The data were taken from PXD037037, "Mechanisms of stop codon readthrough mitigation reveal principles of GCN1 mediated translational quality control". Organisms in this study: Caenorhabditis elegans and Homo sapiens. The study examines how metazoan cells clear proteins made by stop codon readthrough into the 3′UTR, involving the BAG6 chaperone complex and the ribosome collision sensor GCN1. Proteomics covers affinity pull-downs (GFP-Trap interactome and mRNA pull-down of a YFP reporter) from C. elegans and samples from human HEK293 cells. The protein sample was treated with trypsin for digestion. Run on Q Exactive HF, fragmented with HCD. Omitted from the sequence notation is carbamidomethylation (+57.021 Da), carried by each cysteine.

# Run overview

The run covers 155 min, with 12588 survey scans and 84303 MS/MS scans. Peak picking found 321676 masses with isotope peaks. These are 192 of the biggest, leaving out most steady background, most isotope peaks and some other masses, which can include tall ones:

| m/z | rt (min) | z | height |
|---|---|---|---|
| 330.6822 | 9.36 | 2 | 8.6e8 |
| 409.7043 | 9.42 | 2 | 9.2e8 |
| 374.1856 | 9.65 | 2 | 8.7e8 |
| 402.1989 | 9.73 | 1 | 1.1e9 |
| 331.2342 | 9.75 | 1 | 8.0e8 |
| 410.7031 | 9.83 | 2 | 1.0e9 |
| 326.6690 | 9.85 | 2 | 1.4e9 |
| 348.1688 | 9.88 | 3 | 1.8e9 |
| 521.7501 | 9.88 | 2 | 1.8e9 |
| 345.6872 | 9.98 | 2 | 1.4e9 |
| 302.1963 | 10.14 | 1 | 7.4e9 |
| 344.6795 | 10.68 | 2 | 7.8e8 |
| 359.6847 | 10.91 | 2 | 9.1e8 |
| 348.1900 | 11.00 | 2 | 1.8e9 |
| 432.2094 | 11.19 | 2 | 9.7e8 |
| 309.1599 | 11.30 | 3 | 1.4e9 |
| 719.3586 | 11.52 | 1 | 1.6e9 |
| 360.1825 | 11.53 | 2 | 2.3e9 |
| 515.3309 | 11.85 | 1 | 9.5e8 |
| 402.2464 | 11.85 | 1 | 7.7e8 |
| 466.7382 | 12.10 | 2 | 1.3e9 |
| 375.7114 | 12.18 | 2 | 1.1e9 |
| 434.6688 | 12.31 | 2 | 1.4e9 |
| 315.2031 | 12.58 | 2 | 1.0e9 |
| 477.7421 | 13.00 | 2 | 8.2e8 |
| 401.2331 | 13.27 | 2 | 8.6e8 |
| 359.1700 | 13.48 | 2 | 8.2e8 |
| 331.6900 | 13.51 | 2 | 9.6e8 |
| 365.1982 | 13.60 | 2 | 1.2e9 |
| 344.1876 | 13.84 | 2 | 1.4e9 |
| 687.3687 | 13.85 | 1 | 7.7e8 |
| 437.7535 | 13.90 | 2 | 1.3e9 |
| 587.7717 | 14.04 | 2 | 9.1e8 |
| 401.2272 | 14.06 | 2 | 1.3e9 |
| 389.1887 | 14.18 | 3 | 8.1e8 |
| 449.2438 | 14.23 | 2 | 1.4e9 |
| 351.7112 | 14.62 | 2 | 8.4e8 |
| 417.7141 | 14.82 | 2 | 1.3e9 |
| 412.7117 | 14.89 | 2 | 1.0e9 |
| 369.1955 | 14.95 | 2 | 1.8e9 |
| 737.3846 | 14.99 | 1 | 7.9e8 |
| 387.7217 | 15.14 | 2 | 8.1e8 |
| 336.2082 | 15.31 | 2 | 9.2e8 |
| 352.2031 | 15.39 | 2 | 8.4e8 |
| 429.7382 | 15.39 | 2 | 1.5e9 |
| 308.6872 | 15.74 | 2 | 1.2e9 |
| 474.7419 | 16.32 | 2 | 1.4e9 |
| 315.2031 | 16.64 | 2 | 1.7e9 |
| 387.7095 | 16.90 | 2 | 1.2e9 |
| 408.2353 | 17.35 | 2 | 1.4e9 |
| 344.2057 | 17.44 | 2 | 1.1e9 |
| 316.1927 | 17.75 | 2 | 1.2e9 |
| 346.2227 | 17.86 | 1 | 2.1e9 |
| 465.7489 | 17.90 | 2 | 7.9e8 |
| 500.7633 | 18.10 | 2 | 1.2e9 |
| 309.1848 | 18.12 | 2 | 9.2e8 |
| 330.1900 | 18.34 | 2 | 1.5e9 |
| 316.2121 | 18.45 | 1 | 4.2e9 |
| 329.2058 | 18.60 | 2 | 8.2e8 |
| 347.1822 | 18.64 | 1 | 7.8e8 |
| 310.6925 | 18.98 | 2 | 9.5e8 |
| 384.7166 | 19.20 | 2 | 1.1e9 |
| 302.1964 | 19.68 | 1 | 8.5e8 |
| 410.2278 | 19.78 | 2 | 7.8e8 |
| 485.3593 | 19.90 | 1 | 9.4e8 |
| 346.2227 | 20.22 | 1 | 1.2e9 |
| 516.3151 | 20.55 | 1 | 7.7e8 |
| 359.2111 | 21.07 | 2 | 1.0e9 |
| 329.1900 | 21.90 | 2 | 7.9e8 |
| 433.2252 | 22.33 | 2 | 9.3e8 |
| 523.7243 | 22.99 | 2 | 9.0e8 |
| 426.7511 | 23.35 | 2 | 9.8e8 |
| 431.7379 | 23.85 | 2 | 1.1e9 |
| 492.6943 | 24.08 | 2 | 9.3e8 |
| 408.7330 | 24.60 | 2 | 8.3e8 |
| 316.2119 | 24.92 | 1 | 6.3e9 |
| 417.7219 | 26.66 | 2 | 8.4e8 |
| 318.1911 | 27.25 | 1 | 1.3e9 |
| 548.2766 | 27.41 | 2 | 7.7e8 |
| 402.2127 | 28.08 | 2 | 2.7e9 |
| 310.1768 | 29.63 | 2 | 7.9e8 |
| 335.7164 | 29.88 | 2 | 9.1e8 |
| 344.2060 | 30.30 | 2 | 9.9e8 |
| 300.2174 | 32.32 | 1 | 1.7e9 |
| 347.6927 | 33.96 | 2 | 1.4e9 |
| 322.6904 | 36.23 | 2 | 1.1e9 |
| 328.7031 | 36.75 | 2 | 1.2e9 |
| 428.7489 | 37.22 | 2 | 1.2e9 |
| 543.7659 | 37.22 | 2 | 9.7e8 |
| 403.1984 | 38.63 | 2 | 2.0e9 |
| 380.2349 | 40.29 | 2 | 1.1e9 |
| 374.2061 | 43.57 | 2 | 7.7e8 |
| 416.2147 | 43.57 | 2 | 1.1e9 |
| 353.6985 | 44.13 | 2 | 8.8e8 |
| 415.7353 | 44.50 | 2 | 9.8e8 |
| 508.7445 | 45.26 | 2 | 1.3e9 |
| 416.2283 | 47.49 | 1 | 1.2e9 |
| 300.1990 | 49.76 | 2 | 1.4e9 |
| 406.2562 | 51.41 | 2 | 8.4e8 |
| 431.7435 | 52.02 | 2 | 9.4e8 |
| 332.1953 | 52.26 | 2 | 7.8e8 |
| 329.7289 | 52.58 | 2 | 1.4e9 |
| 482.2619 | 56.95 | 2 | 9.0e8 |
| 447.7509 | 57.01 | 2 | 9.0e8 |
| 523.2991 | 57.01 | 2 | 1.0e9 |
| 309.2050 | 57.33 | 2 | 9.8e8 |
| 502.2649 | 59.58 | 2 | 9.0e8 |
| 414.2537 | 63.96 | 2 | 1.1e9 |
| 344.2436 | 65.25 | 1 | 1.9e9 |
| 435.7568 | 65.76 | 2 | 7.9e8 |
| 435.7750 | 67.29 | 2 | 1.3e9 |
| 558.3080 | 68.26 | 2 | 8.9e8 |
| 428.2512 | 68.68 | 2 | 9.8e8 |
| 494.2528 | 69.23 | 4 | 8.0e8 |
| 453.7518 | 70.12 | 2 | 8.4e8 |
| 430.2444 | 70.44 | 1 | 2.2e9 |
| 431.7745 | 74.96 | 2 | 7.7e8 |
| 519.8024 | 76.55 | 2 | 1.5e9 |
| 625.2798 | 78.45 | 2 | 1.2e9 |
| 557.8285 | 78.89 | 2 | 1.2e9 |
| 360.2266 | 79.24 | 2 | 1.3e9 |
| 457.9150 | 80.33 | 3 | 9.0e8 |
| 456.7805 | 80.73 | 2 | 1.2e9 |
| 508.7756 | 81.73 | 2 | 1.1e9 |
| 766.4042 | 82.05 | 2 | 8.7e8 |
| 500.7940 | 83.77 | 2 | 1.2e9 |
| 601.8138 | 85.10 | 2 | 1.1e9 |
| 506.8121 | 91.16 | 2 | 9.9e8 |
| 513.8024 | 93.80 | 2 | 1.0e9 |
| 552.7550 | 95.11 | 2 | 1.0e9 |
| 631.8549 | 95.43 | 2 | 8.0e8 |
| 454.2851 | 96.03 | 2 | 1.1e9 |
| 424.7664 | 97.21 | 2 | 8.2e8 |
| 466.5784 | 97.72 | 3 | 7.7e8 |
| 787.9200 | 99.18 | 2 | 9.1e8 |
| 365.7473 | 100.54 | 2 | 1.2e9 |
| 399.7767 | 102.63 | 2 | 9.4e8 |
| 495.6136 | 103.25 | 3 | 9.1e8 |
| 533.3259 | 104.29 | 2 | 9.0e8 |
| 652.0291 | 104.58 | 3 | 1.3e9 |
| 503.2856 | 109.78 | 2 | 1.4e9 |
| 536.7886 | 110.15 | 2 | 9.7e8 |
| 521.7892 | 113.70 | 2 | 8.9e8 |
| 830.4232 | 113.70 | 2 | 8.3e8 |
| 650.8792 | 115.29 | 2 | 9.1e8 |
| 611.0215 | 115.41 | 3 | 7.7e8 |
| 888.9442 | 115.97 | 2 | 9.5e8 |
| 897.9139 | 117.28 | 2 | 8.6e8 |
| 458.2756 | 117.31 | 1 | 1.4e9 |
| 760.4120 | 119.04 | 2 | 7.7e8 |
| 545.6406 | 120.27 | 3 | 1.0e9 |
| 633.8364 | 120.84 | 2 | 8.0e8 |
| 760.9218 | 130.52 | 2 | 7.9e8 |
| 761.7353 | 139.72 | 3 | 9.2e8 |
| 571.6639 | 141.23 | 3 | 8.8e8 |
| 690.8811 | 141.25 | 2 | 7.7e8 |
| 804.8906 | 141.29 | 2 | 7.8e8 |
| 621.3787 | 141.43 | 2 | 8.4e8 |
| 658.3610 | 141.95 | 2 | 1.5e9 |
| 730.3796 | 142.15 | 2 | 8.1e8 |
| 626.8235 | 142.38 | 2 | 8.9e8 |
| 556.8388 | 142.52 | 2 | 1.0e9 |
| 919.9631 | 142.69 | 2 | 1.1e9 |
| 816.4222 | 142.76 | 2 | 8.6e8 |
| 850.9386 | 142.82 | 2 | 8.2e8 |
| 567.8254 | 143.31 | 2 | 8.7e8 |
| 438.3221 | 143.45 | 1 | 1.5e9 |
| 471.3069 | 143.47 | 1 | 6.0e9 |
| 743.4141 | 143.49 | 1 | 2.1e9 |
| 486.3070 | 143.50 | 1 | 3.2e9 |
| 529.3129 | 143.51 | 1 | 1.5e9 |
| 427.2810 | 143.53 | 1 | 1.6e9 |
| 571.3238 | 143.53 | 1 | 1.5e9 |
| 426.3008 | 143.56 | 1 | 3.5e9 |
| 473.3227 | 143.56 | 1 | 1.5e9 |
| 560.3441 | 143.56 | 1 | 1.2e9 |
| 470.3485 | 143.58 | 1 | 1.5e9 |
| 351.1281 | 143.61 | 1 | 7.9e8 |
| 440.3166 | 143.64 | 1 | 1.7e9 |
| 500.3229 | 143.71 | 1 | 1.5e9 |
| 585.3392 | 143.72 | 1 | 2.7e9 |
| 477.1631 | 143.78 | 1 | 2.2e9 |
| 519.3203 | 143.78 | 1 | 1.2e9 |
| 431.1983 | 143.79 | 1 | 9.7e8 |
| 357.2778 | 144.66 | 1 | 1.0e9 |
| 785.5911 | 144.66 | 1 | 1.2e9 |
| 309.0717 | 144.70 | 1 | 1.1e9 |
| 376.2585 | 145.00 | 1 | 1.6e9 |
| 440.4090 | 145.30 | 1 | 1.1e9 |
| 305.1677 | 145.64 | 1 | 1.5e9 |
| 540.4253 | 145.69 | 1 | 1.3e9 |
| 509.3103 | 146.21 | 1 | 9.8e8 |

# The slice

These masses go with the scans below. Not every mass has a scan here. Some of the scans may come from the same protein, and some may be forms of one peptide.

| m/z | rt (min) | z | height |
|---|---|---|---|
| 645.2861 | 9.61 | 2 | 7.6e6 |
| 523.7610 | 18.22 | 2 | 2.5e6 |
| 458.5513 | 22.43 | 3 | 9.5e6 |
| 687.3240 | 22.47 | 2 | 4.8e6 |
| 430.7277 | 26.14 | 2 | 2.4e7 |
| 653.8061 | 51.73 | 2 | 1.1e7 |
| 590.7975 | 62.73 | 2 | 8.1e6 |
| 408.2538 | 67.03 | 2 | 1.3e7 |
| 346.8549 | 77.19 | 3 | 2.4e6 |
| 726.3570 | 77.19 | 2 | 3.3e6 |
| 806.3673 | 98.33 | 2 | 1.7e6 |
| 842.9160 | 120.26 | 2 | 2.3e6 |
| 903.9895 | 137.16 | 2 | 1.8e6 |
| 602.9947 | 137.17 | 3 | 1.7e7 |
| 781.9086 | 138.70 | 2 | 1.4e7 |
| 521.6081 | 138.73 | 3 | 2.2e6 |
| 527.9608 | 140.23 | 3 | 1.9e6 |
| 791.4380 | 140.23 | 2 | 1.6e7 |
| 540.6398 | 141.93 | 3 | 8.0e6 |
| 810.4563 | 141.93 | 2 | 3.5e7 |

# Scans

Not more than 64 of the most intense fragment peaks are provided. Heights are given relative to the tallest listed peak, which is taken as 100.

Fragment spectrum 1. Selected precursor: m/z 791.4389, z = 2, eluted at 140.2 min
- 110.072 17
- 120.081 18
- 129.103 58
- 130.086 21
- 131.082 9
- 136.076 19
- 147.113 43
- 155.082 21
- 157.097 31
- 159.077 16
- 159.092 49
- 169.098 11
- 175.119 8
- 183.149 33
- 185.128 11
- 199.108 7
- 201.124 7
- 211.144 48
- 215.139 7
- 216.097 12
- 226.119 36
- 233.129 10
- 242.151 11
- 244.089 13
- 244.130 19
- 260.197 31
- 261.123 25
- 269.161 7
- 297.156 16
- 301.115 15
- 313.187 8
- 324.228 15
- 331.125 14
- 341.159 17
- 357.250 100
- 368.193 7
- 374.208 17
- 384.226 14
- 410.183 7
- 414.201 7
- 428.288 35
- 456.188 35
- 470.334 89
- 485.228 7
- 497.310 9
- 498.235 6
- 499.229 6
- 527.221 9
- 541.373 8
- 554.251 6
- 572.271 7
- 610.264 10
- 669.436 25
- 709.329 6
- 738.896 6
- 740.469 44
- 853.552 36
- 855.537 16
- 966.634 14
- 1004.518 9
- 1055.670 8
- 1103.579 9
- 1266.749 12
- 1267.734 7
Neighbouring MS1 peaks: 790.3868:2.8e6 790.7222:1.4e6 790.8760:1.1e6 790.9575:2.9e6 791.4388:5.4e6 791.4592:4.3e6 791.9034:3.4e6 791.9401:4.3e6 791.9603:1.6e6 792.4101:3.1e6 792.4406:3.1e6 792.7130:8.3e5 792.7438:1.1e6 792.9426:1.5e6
Explained peaks: 129.10 (y1-H2O), 130.09 (y1-NH3), 147.11 (y1), 155.08 (b2), 159.09 (W immonium), 260.20 (y2), 324.23 (internal PLI), 341.16 (b3), 456.19 (b4), 470.33 (y4), 499.23 (a5), 527.22 (b5), 610.26 (b6-H2O), 709.33 (b7-H2O), 855.54 (y8)
Ranked matches:
  PGWDATVANTVPLIK | firm, 99%
From: Putative NipSnap protein K02D10.1 (K02D10.1, P34492)

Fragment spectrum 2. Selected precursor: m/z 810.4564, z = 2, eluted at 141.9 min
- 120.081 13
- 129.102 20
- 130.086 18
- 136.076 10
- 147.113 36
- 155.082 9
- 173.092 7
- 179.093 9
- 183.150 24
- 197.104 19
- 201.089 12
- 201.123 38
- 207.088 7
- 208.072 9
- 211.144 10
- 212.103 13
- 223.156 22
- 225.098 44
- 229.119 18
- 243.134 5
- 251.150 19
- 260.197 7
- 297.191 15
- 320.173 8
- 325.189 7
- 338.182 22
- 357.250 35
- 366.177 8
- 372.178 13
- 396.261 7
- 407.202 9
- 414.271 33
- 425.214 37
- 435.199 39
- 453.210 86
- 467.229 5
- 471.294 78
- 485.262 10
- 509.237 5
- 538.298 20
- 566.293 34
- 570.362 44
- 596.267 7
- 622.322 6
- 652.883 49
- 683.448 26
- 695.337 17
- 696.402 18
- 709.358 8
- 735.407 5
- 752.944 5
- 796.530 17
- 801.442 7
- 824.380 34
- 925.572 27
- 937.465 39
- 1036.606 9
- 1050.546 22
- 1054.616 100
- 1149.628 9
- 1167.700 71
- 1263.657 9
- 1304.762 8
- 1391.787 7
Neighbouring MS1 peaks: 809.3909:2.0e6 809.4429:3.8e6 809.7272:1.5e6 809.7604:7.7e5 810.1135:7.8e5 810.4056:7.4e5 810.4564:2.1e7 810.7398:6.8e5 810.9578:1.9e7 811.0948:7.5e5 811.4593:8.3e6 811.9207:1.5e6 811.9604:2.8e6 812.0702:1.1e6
Explained peaks: 129.10 (y1-H2O), 130.09 (y1-NH3), 147.11 (y1), 155.08 (internal GP), 183.15 (internal PI-CO), 197.10 (internal SH-CO), 201.12 (a2), 207.09 (internal SH-H2O), 211.14 (internal PI), 212.10 (internal GGP), 223.16 (internal HI-CO), 225.10 (internal SH), 229.12 (b2), 243.13 (internal IE), 251.15 (internal HI), 260.20 (y2), 320.17 (internal LSH-H2O), 325.19 (internal GGPI), 338.18 (internal LSH), 357.25 (y3), 372.18 (internal IEE), 396.26 (y4-H2O), 414.27 (y4), 425.21 (a4), 435.20 (b4-H2O), 453.21 (b4), 467.23 (internal SHIE), 471.29 (y5), 485.26 (internal IEEI), 509.24 (internal HIEE), 538.30 (a5), 566.29 (b5), 570.36 (y6), 652.88 (y12^2+), 683.45 (y7), 695.34 (b6), 696.40 (y13^2+), 752.94 (y14^2+), 796.53 (y8), 824.38 (b7), 925.57 (y9), 937.47 (b8), 1036.61 (y10-H2O), 1050.55 (b9), 1054.62 (y10), 1167.70 (y11), 1263.66 (b12), 1304.76 (y12), 1391.79 (y13)
Ranked matches:
  DLSHIEEIIVGGPIK | firm, 99%
From: Mitochondrial proton/calcium exchanger protein (letm-1, Q9XVM0)

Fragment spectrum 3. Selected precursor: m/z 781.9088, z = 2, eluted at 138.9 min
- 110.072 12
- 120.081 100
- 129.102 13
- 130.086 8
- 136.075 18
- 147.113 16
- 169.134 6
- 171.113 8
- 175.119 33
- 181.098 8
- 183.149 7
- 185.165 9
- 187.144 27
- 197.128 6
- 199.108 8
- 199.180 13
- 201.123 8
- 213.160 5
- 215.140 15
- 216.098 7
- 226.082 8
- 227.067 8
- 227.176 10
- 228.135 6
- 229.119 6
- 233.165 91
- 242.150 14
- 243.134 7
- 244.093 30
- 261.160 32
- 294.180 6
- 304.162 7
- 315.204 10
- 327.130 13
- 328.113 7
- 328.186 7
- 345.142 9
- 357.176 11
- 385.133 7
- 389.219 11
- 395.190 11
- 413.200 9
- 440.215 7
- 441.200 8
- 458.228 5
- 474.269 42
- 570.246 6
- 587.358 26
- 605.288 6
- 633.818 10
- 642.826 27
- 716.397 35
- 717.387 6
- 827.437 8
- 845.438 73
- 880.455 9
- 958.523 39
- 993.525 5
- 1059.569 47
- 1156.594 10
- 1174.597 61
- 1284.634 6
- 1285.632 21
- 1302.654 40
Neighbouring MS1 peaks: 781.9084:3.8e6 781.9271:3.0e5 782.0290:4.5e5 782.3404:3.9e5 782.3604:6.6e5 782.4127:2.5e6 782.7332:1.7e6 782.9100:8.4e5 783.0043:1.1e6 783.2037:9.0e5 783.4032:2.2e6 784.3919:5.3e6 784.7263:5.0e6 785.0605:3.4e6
Explained peaks: 120.08 (F immonium), 171.11 (internal IG), 175.12 (y1), 187.14 (internal TI-CO), 197.13 (internal TI-H2O), 215.14 (internal TI), 216.10 (internal QD-CO), 233.17 (a2), 242.15 (internal LQ), 243.13 (internal IE), 244.09 (internal QD), 261.16 (b2), 304.16 (y2), 327.13 (internal QDT-H2O), 345.14 (internal QDT), 357.18 (internal LQD), 389.22 (b3), 458.23 (internal LQDT), 474.27 (y4), 587.36 (y5), 605.29 (b5), 642.83 (y11-H2O^2+), 716.40 (y6), 845.44 (y7), 958.52 (y8), 1059.57 (y9), 1156.59 (y10-H2O), 1174.60 (y10), 1284.63 (y11-H2O), 1285.63 (y11-NH3), 1302.65 (y11)
Ranked matches:
  FLQDTIEEIGLER | firm, 99%
From: Mitochondrial proton/calcium exchanger protein (letm-1, Q9XVM0)

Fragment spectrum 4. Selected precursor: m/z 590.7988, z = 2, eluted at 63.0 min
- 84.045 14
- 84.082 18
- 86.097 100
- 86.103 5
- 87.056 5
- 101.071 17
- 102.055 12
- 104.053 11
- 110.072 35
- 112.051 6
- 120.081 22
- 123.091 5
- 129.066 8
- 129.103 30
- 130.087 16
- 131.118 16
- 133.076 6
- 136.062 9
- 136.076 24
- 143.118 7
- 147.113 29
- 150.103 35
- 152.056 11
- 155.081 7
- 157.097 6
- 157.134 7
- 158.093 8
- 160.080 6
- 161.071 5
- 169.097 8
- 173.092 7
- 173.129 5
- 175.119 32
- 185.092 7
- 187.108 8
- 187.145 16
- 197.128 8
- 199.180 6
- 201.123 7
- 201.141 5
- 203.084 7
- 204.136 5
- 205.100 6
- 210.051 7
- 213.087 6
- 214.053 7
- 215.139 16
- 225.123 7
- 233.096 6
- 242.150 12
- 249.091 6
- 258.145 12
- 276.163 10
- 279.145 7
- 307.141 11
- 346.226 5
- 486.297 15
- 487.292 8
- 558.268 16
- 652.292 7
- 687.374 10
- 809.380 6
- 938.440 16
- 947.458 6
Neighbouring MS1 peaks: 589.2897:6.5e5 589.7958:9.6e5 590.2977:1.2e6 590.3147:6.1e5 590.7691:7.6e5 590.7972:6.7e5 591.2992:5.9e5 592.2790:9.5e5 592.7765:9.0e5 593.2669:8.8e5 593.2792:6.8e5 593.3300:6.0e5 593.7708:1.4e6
Explained peaks: nothing assigned
Ranked matches: not identified

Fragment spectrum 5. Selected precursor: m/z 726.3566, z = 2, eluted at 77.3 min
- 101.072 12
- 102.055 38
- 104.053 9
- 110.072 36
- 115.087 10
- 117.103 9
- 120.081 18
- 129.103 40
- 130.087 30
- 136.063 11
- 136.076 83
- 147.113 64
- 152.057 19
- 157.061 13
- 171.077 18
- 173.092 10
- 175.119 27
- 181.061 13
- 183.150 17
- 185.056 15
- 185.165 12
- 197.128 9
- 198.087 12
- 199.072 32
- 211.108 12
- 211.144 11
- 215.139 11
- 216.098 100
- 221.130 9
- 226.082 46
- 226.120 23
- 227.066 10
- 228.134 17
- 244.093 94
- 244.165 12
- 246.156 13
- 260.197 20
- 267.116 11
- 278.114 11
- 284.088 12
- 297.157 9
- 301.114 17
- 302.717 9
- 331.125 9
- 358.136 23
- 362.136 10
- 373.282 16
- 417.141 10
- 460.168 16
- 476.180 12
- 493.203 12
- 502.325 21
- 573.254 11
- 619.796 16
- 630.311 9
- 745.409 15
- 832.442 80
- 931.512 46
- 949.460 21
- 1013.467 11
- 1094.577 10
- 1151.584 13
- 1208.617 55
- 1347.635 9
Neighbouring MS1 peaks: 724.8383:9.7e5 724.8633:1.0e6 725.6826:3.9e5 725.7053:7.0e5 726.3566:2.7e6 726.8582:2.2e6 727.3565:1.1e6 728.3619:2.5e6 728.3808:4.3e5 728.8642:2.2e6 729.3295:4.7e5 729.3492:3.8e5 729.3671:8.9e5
Explained peaks: 102.06 (E immonium), 129.10 (y1-H2O), 130.09 (y1-NH3), 136.08 (Y immonium), 147.11 (y1), 216.10 (a2), 226.08 (b2-H2O), 227.07 (b2-NH3), 244.09 (b2), 260.20 (y2), 278.11 (internal GGY), 284.09 (b3-NH3), 301.11 (b3), 331.13 (internal SNE), 358.14 (b4), 373.28 (y3), 460.17 (internal SNEE), 502.33 (y4), 745.41 (y6), 832.44 (y7), 931.51 (y8), 1094.58 (y9), 1208.62 (y11)
Ranked matches:
  NEGGYVSNEELLK | firm, 99%
From: Mitochondrial proton/calcium exchanger protein (letm-1, Q9XVM0)

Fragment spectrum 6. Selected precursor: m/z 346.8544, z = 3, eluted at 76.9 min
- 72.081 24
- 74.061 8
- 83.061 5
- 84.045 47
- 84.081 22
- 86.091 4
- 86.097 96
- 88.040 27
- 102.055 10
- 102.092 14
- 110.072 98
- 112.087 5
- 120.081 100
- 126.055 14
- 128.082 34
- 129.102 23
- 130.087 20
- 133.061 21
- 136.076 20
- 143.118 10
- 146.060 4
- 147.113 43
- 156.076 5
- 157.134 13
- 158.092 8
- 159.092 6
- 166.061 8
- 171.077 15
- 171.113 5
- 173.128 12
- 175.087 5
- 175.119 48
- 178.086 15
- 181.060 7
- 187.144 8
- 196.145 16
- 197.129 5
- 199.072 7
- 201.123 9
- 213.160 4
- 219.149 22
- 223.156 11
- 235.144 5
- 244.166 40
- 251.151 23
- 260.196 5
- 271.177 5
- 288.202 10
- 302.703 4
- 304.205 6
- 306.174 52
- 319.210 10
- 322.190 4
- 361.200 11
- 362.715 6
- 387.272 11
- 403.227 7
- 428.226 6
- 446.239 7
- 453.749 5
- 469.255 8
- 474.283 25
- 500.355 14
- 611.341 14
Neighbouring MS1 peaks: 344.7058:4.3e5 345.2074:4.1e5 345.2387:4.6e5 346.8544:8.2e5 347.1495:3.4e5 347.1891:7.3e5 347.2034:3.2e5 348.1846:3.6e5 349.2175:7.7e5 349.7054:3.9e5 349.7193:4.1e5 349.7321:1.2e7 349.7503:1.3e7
Explained peaks: 84.05 (Q-NH3 immonium), 86.10 (L/I immonium), 88.04 (a1), 110.07 (H immonium), 112.09 (R-NH3 immonium), 158.09 (y1-NH3), 159.09 (W immonium), 175.12 (y1), 306.17 (y4^2+), 322.19 (internal AIH), 361.20 (y2), 362.72 (y5^2+), 453.75 (y7-NH3^2+), 474.28 (y3), 611.34 (y4)
Ranked matches:
  DQAIHLWR | good, 95%
From: Putative NipSnap protein K02D10.1 (K02D10.1, P34492)

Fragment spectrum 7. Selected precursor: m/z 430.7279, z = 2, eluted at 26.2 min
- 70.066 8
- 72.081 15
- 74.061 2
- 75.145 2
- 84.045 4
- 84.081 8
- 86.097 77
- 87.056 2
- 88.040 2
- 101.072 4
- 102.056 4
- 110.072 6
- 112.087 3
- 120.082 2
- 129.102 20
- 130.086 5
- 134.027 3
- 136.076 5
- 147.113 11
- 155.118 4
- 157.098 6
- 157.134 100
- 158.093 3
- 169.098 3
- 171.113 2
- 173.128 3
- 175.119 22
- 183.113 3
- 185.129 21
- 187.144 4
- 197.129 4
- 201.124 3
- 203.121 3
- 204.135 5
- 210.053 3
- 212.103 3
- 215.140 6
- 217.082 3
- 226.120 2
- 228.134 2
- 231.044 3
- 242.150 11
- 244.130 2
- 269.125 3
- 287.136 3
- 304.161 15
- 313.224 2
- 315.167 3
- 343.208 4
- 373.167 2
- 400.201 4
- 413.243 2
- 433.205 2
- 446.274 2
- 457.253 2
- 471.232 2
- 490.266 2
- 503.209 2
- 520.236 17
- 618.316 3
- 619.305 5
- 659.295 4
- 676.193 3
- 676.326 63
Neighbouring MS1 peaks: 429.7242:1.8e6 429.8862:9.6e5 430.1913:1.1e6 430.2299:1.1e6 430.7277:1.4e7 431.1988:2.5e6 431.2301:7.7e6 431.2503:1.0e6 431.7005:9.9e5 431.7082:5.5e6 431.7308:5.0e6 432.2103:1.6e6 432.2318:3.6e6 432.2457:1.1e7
Explained peaks: 72.08 (V immonium), 84.05 (E-H2O immonium), 86.10 (L/I immonium), 102.06 (E immonium), 112.09 (R-NH3 immonium), 129.10 (internal GV-CO), 157.10 (internal GV), 157.13 (a2), 158.09 (y1-NH3), 171.11 (internal IG), 175.12 (y1), 185.13 (b2), 217.08 (internal SE), 226.12 (internal GVS-H2O), 242.15 (b3), 244.13 (internal GVS), 287.14 (y2-NH3), 304.16 (y2), 433.21 (y3), 503.21 (y4-NH3), 520.24 (y4), 619.31 (y5), 659.30 (y6-NH3), 676.33 (y6)
Ranked matches:
  AIGVSEER | firm, 99%
From: Mitochondrial proton/calcium exchanger protein (letm-1, Q9XVM0)

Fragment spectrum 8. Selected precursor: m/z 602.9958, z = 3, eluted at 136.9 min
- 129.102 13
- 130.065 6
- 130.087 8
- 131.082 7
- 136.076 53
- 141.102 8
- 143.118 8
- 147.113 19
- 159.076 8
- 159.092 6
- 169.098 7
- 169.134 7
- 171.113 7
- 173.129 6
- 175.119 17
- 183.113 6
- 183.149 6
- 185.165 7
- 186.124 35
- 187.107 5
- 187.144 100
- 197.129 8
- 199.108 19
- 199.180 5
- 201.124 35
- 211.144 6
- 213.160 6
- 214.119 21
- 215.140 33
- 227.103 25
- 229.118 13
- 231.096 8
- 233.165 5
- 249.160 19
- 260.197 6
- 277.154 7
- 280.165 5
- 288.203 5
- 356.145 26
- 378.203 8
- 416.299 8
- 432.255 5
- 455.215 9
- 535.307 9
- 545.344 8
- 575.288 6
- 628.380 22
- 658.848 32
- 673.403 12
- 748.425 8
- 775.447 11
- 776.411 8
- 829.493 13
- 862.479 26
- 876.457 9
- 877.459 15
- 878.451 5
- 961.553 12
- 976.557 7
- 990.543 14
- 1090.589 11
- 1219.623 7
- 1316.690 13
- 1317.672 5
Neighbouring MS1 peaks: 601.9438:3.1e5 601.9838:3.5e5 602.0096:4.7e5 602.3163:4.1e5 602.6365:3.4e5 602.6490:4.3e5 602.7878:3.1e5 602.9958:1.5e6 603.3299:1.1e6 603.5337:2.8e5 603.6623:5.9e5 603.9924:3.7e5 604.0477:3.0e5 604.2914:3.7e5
Explained peaks: 129.10 (y1-H2O), 130.09 (y1-NH3), 136.08 (Y immonium), 147.11 (y1), 169.10 (internal VS-H2O), 183.15 (internal LP-CO), 187.11 (internal VS), 187.14 (a2), 197.13 (b2-H2O), 199.11 (internal PE-CO), 201.12 (internal EV-CO), 211.14 (internal LP), 215.14 (b2), 227.10 (internal PE), 229.12 (internal EV), 249.16 (internal LY-CO), 260.20 (y2), 277.15 (internal LY), 356.15 (internal PEE), 378.20 (b3), 416.30 (y3), 455.22 (internal PEEV), 628.38 (y5), 658.85 (y11^2+), 775.45 (y6), 862.48 (y7), 961.55 (y8), 1090.59 (y9), 1219.62 (y10), 1316.69 (y11)
Ranked matches:
  TLYLPEEVSFPDRLK | firm, 99%
From: Mitochondrial proton/calcium exchanger protein (letm-1, Q9XVM0)

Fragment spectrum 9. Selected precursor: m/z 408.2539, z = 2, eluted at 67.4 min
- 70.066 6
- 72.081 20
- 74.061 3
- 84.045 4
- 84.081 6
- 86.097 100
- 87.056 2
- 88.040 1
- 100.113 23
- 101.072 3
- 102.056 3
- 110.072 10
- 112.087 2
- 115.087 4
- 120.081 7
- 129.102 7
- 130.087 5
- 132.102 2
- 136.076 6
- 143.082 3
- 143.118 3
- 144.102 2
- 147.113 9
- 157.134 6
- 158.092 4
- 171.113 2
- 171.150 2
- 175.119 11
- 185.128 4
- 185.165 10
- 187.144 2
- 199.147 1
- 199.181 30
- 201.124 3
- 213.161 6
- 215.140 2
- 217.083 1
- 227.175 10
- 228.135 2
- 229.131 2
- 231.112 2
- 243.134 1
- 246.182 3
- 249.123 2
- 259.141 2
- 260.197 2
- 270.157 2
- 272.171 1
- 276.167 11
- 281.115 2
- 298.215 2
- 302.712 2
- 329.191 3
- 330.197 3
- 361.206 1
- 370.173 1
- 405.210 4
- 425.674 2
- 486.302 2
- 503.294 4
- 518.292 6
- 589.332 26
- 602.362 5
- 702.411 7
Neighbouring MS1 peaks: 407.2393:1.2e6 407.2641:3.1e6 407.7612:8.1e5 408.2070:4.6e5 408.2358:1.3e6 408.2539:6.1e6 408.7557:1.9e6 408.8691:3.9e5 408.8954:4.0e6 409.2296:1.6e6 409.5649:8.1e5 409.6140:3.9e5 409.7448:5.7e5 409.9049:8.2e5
Explained peaks: 74.06 (T immonium), 84.05 (E-H2O immonium), 86.10 (L/I immonium), 102.06 (E immonium), 112.09 (R-NH3 immonium), 157.13 (internal LA-CO), 158.09 (y1-NH3), 175.12 (y1), 185.13 (internal LA), 199.18 (a2), 215.14 (internal LE-CO), 227.18 (b2), 243.13 (internal LE), 259.14 (y2-NH3), 276.17 (y2), 298.22 (b3), 405.21 (y3), 518.29 (y4), 589.33 (y5), 702.41 (y6)
Ranked matches:
  LLALETR | firm, 99%
From: Mitochondrial proton/calcium exchanger protein (letm-1, Q9XVM0)

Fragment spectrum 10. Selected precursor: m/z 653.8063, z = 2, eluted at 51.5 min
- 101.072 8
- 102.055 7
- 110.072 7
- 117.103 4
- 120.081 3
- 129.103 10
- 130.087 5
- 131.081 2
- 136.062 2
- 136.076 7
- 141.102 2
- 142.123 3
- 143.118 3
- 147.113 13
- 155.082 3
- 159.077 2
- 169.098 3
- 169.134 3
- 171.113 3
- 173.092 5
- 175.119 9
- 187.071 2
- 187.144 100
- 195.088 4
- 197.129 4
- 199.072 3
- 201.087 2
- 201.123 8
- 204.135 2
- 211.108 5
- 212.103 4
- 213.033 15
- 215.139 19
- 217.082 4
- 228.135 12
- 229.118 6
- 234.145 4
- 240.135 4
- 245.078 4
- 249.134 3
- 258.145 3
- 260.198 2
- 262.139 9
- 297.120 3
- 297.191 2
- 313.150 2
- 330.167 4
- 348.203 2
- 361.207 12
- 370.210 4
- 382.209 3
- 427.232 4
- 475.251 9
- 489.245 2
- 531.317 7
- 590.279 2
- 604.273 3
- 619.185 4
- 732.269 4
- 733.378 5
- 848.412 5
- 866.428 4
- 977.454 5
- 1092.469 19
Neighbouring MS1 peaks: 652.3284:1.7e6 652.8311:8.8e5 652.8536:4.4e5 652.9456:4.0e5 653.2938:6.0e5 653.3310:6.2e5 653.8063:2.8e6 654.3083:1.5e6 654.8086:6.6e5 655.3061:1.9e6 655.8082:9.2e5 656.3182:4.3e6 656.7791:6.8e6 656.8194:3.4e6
Explained peaks: 102.06 (E immonium), 129.10 (y1-H2O), 130.09 (y1-NH3), 143.12 (internal GI-CO), 147.11 (y1), 171.11 (internal GI), 187.14 (a2), 197.13 (b2-H2O), 201.12 (internal ID-CO), 215.14 (b2), 217.08 (internal DE-CO), 229.12 (internal ID), 245.08 (internal DE), 262.14 (y2), 330.17 (b3), 361.21 (y3), 531.32 (y5), 733.38 (y7), 848.41 (y8), 977.45 (y9), 1092.47 (y10)
Ranked matches:
  TIDEDSDGIVDK | firm, 99%
From: Mitochondrial proton/calcium exchanger protein (letm-1, Q9XVM0)

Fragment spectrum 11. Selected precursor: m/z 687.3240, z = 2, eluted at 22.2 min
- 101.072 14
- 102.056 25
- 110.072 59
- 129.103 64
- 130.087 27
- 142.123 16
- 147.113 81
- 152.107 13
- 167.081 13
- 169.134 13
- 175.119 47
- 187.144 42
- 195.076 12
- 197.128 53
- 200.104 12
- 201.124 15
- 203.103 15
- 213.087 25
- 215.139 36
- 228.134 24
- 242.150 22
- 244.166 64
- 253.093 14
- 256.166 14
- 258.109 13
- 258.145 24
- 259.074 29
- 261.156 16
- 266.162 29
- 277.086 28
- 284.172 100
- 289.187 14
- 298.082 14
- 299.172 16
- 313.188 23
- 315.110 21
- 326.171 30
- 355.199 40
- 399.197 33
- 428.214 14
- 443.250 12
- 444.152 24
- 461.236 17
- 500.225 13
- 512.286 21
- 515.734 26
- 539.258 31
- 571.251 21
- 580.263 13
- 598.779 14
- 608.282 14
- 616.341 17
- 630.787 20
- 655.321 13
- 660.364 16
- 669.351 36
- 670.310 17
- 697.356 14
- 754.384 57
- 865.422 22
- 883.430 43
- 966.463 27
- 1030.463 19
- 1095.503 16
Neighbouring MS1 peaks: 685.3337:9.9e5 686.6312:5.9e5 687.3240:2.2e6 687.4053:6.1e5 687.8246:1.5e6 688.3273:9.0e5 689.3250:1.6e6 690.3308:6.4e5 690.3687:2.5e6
Explained peaks: 101.07 (Q immonium), 102.06 (E immonium), 110.07 (H immonium), 129.10 (y1-H2O), 130.09 (y1-NH3), 147.11 (y1), 187.14 (a2), 197.13 (b2-H2O), 215.14 (b2), 242.15 (internal QI), 253.09 (internal DH), 259.07 (internal EM(+15.99)-H2O), 266.16 (y2-H2O), 277.09 (internal EM(+15.99)), 284.17 (y2), 299.17 (internal GQI), 326.17 (b3-H2O), 399.20 (y3), 512.29 (y4), 515.73 (y9^2+), 571.25 (y10-H2O^2+), 580.26 (y10^2+), 598.78 (y11-CH4SO^2+), 630.79 (y11^2+), 655.32 (parent-CH4SO^2+), 670.31 (b7-CH4SO), 697.36 (y6), 754.38 (y7), 865.42 (y8-H2O), 883.43 (y8), 966.46 (y9-CH4SO), 1030.46 (y9), 1095.50 (y10-CH4SO)
Ranked matches:
  LTEM(+15.99)EGGQIDHK | firm, 99%
From: Mitochondrial proton/calcium exchanger protein (letm-1, Q9XVM0)

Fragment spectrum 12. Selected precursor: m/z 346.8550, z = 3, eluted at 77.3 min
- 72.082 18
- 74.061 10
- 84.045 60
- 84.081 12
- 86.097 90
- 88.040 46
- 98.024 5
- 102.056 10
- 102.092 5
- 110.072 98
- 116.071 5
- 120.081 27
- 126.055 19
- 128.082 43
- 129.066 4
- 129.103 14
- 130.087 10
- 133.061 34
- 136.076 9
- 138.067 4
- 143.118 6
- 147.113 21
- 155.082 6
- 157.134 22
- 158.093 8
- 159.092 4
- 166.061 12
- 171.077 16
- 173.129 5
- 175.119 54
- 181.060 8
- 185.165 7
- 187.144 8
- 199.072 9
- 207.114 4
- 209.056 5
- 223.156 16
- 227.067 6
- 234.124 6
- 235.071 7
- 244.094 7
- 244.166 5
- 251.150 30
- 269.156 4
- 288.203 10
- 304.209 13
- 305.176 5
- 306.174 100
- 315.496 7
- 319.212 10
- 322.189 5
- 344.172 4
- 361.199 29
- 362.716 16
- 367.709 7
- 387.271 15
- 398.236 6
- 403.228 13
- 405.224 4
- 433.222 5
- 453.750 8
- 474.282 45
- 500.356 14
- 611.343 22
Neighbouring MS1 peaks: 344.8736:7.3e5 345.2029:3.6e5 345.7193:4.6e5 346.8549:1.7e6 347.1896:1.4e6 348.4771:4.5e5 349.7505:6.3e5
Same precursor as scan 6 and at about the same time. The peaks in common include scan 6's y1, y2, y3, y4, y4^2+ and y5^2+.
Explained peaks: 84.05 (Q-NH3 immonium), 86.10 (L/I immonium), 88.04 (a1), 110.07 (H immonium), 158.09 (y1-NH3), 159.09 (W immonium), 175.12 (y1), 223.16 (internal IH-CO), 227.07 (b2-NH3), 244.09 (b2), 251.15 (internal IH), 306.17 (y4^2+), 322.19 (internal AIH), 344.17 (y2-NH3), 361.20 (y2), 362.72 (y5^2+), 398.24 (y6^2+), 453.75 (y7-NH3^2+), 474.28 (y3), 611.34 (y4)
Ranked matches:
  DQAIHLWR | firm, 99%
From: Putative NipSnap protein K02D10.1 (K02D10.1, P34492)

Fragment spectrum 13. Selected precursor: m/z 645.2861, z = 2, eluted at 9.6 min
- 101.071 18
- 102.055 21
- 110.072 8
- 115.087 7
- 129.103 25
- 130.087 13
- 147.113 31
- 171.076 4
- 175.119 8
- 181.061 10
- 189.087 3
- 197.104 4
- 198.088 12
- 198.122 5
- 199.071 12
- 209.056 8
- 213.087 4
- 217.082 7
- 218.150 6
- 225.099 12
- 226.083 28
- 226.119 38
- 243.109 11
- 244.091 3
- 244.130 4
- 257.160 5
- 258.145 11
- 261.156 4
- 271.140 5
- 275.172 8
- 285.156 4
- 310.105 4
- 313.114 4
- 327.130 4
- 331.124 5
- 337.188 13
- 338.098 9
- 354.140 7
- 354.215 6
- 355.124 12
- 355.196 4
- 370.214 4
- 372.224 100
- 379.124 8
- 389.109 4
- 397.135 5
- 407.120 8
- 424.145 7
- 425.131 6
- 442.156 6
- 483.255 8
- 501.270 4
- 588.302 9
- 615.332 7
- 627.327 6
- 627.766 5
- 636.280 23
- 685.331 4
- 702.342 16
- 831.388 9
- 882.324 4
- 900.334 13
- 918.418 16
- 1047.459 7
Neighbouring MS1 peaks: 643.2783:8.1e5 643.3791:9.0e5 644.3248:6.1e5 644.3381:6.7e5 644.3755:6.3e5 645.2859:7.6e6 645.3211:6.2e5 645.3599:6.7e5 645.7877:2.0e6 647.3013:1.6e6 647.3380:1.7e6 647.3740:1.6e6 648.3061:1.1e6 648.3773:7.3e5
Explained peaks: 101.07 (a1), 102.06 (E immonium), 129.10 (y1-H2O), 130.09 (y1-NH3), 147.11 (y1), 189.09 (internal ES-CO), 198.12 (internal PQ-CO), 199.07 (internal ES-H2O), 217.08 (internal ES), 225.10 (b2-H2O), 226.08 (b2-NH3), 226.12 (internal PQ), 243.11 (b2), 244.09 (internal NE), 257.16 (y2-H2O), 258.15 (y2-NH3), 275.17 (y2), 313.11 (internal NES-H2O), 331.12 (internal NES), 354.14 (b3-H2O), 354.22 (y3-H2O), 355.12 (b3-NH3), 355.20 (y3-NH3), 372.22 (y3), 442.16 (b4-NH3), 483.26 (y4-H2O), 501.27 (y4), 588.30 (y5), 636.28 (parent-H2O^2+), 702.34 (y6), 831.39 (y7), 900.33 (b8-H2O), 918.42 (y8), 1047.46 (y9)
Ranked matches:
  QNESENSEPQK | firm, 99%
From: Putative NipSnap protein K02D10.1 (K02D10.1, P34492)

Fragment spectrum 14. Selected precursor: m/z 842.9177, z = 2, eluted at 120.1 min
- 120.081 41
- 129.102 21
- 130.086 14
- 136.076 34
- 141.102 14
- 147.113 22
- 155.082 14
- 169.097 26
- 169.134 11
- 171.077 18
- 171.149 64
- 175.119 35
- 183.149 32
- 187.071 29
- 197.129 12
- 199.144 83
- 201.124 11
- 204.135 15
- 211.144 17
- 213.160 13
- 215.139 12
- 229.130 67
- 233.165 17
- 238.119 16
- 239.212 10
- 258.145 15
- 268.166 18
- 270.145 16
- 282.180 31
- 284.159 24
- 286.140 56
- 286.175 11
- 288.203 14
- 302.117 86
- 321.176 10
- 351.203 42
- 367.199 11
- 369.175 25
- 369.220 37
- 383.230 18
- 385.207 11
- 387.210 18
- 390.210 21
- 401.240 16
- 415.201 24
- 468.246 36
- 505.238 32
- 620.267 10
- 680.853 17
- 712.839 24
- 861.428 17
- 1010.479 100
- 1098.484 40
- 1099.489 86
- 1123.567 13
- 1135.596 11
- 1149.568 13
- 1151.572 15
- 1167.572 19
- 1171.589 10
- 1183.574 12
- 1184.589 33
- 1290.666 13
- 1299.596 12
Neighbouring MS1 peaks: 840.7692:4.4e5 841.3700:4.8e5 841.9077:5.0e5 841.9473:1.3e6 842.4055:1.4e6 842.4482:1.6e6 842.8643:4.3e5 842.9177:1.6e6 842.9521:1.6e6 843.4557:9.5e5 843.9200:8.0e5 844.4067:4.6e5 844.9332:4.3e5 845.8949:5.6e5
Explained peaks: 120.08 (F immonium), 129.10 (y1-H2O), 130.09 (y1-NH3), 147.11 (y1), 233.17 (a2), 321.18 (y3), 712.84 (y13^2+), 1010.48 (y9), 1123.57 (y10)
Ranked matches:
  LFPGM(+15.99)LPSTFQESSK | good, 90%
From: Mitochondrial proton/calcium exchanger protein (letm-1, Q9XVM0)

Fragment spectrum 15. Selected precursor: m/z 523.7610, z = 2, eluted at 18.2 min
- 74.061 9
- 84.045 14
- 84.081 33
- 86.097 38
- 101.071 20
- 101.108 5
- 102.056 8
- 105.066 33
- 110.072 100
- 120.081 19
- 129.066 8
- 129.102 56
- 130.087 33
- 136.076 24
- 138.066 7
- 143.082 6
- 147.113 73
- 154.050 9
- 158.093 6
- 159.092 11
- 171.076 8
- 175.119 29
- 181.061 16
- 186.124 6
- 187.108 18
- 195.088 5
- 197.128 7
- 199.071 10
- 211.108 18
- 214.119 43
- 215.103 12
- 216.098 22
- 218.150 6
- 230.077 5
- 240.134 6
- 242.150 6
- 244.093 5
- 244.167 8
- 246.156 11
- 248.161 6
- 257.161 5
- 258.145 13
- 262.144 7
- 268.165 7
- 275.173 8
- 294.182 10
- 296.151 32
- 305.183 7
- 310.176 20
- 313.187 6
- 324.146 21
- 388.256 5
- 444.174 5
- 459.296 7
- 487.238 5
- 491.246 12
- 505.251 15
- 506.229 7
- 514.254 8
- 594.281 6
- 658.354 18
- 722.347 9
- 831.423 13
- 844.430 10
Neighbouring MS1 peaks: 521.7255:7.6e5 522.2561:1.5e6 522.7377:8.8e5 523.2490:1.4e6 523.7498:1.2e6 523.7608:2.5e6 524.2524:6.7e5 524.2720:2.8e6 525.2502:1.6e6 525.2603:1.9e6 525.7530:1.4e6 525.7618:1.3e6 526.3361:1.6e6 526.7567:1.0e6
Explained peaks: 84.05 (E-H2O immonium), 84.08 (K-NH3 immonium), 86.10 (L/I immonium), 101.07 (Q immonium), 101.11 (K immonium), 102.06 (E immonium), 129.10 (y1-H2O), 130.09 (y1-NH3), 147.11 (y1), 199.07 (b2-NH3), 216.10 (b2), 257.16 (y2-H2O), 258.15 (y2-NH3), 275.17 (y2), 313.19 (internal ALQ), 388.26 (y3), 459.30 (y4), 831.42 (y8)
Ranked matches:
  SQGDEAALQK | firm, 99%
From: Mitochondrial import inner membrane translocase subunit Tim10 (tin-10, Q9Y0V6)

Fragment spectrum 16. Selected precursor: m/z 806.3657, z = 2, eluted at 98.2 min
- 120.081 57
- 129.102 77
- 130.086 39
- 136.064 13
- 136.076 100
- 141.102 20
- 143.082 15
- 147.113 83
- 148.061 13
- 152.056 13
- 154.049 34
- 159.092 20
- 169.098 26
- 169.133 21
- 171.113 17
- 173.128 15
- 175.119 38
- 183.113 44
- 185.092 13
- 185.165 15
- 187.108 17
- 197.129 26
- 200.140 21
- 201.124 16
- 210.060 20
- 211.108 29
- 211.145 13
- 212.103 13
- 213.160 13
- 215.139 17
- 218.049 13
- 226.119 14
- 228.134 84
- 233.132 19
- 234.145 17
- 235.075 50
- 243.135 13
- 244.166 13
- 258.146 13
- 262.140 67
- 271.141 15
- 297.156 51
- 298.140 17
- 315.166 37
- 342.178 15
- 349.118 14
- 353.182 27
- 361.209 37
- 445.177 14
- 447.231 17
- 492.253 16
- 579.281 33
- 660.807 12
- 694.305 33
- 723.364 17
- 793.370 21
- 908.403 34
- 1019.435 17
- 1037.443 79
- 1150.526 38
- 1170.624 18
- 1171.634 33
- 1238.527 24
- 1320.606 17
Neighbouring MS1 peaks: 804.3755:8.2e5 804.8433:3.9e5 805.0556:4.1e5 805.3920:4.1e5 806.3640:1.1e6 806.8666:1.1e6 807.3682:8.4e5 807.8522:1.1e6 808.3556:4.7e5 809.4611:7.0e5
Explained peaks: 129.10 (y1-H2O), 130.09 (y1-NH3), 147.11 (y1), 200.14 (a2), 211.11 (b2-NH3), 215.14 (internal IE-CO), 228.13 (b2), 235.08 (internal SM(+15.99)), 243.14 (internal IE), 262.14 (y2), 297.16 (b3-H2O), 298.14 (b3-NH3), 315.17 (b3), 349.12 (internal NSM(+15.99)), 361.21 (y3), 445.18 (b4-NH3), 492.25 (y4), 579.28 (y5), 694.31 (y6), 793.37 (y7), 908.40 (y8), 1019.44 (y9-H2O), 1037.44 (y9), 1150.53 (y10), 1320.61 (y12-CH4SO)
Ranked matches:
  LNSM(+15.99)IEDVDSMVDK | firm, 99%
From: Mitochondrial proton/calcium exchanger protein (letm-1, Q9XVM0)

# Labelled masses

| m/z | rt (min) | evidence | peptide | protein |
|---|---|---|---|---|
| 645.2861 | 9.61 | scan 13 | QNESENSEPQK | K02D10.1 |
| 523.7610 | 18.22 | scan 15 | SQGDEAALQK | tin-10 |
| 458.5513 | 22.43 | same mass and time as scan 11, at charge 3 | LTEM(+15.99)EGGQIDHK | letm-1 |
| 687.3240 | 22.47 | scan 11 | LTEM(+15.99)EGGQIDHK | letm-1 |
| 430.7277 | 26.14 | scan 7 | AIGVSEER | letm-1 |
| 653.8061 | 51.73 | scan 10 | TIDEDSDGIVDK | letm-1 |
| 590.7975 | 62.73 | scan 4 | unassigned | - |
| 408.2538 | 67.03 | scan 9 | LLALETR | letm-1 |
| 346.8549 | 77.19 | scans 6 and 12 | DQAIHLWR | K02D10.1 |
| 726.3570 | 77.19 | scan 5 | NEGGYVSNEELLK | letm-1 |
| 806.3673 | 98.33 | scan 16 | LNSM(+15.99)IEDVDSMVDK | letm-1 |
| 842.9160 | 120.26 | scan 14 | LFPGM(+15.99)LPSTFQESSK | letm-1 |
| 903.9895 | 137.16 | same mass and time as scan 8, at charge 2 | TLYLPEEVSFPDRLK | letm-1 |
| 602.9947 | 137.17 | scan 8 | TLYLPEEVSFPDRLK | letm-1 |
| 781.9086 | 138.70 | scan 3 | FLQDTIEEIGLER | letm-1 |
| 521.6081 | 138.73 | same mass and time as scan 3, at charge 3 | FLQDTIEEIGLER | letm-1 |
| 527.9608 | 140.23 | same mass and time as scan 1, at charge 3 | PGWDATVANTVPLIK | K02D10.1 |
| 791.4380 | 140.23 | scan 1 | PGWDATVANTVPLIK | K02D10.1 |
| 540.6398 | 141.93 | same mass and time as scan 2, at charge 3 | DLSHIEEIIVGGPIK | letm-1 |
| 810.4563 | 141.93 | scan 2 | DLSHIEEIIVGGPIK | letm-1 |

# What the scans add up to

- Scans 1, 6, 12 and 13: 3 peptides of Putative NipSnap protein K02D10.1 (K02D10.1, P34492). These scans cover residues 270-280, 362-369 and 496-510 of its 526 residues.
- Scans 2, 3, 5, 7, 8, 9, 10, 11, 14 and 16: 10 peptides of Mitochondrial proton/calcium exchanger protein (letm-1, Q9XVM0). These scans cover residues 108-114, 169-183, 201-213, 235-247, 327-334, 361-375, 393-404, 505-519, 562-575 and 639-650 of its 784 residues.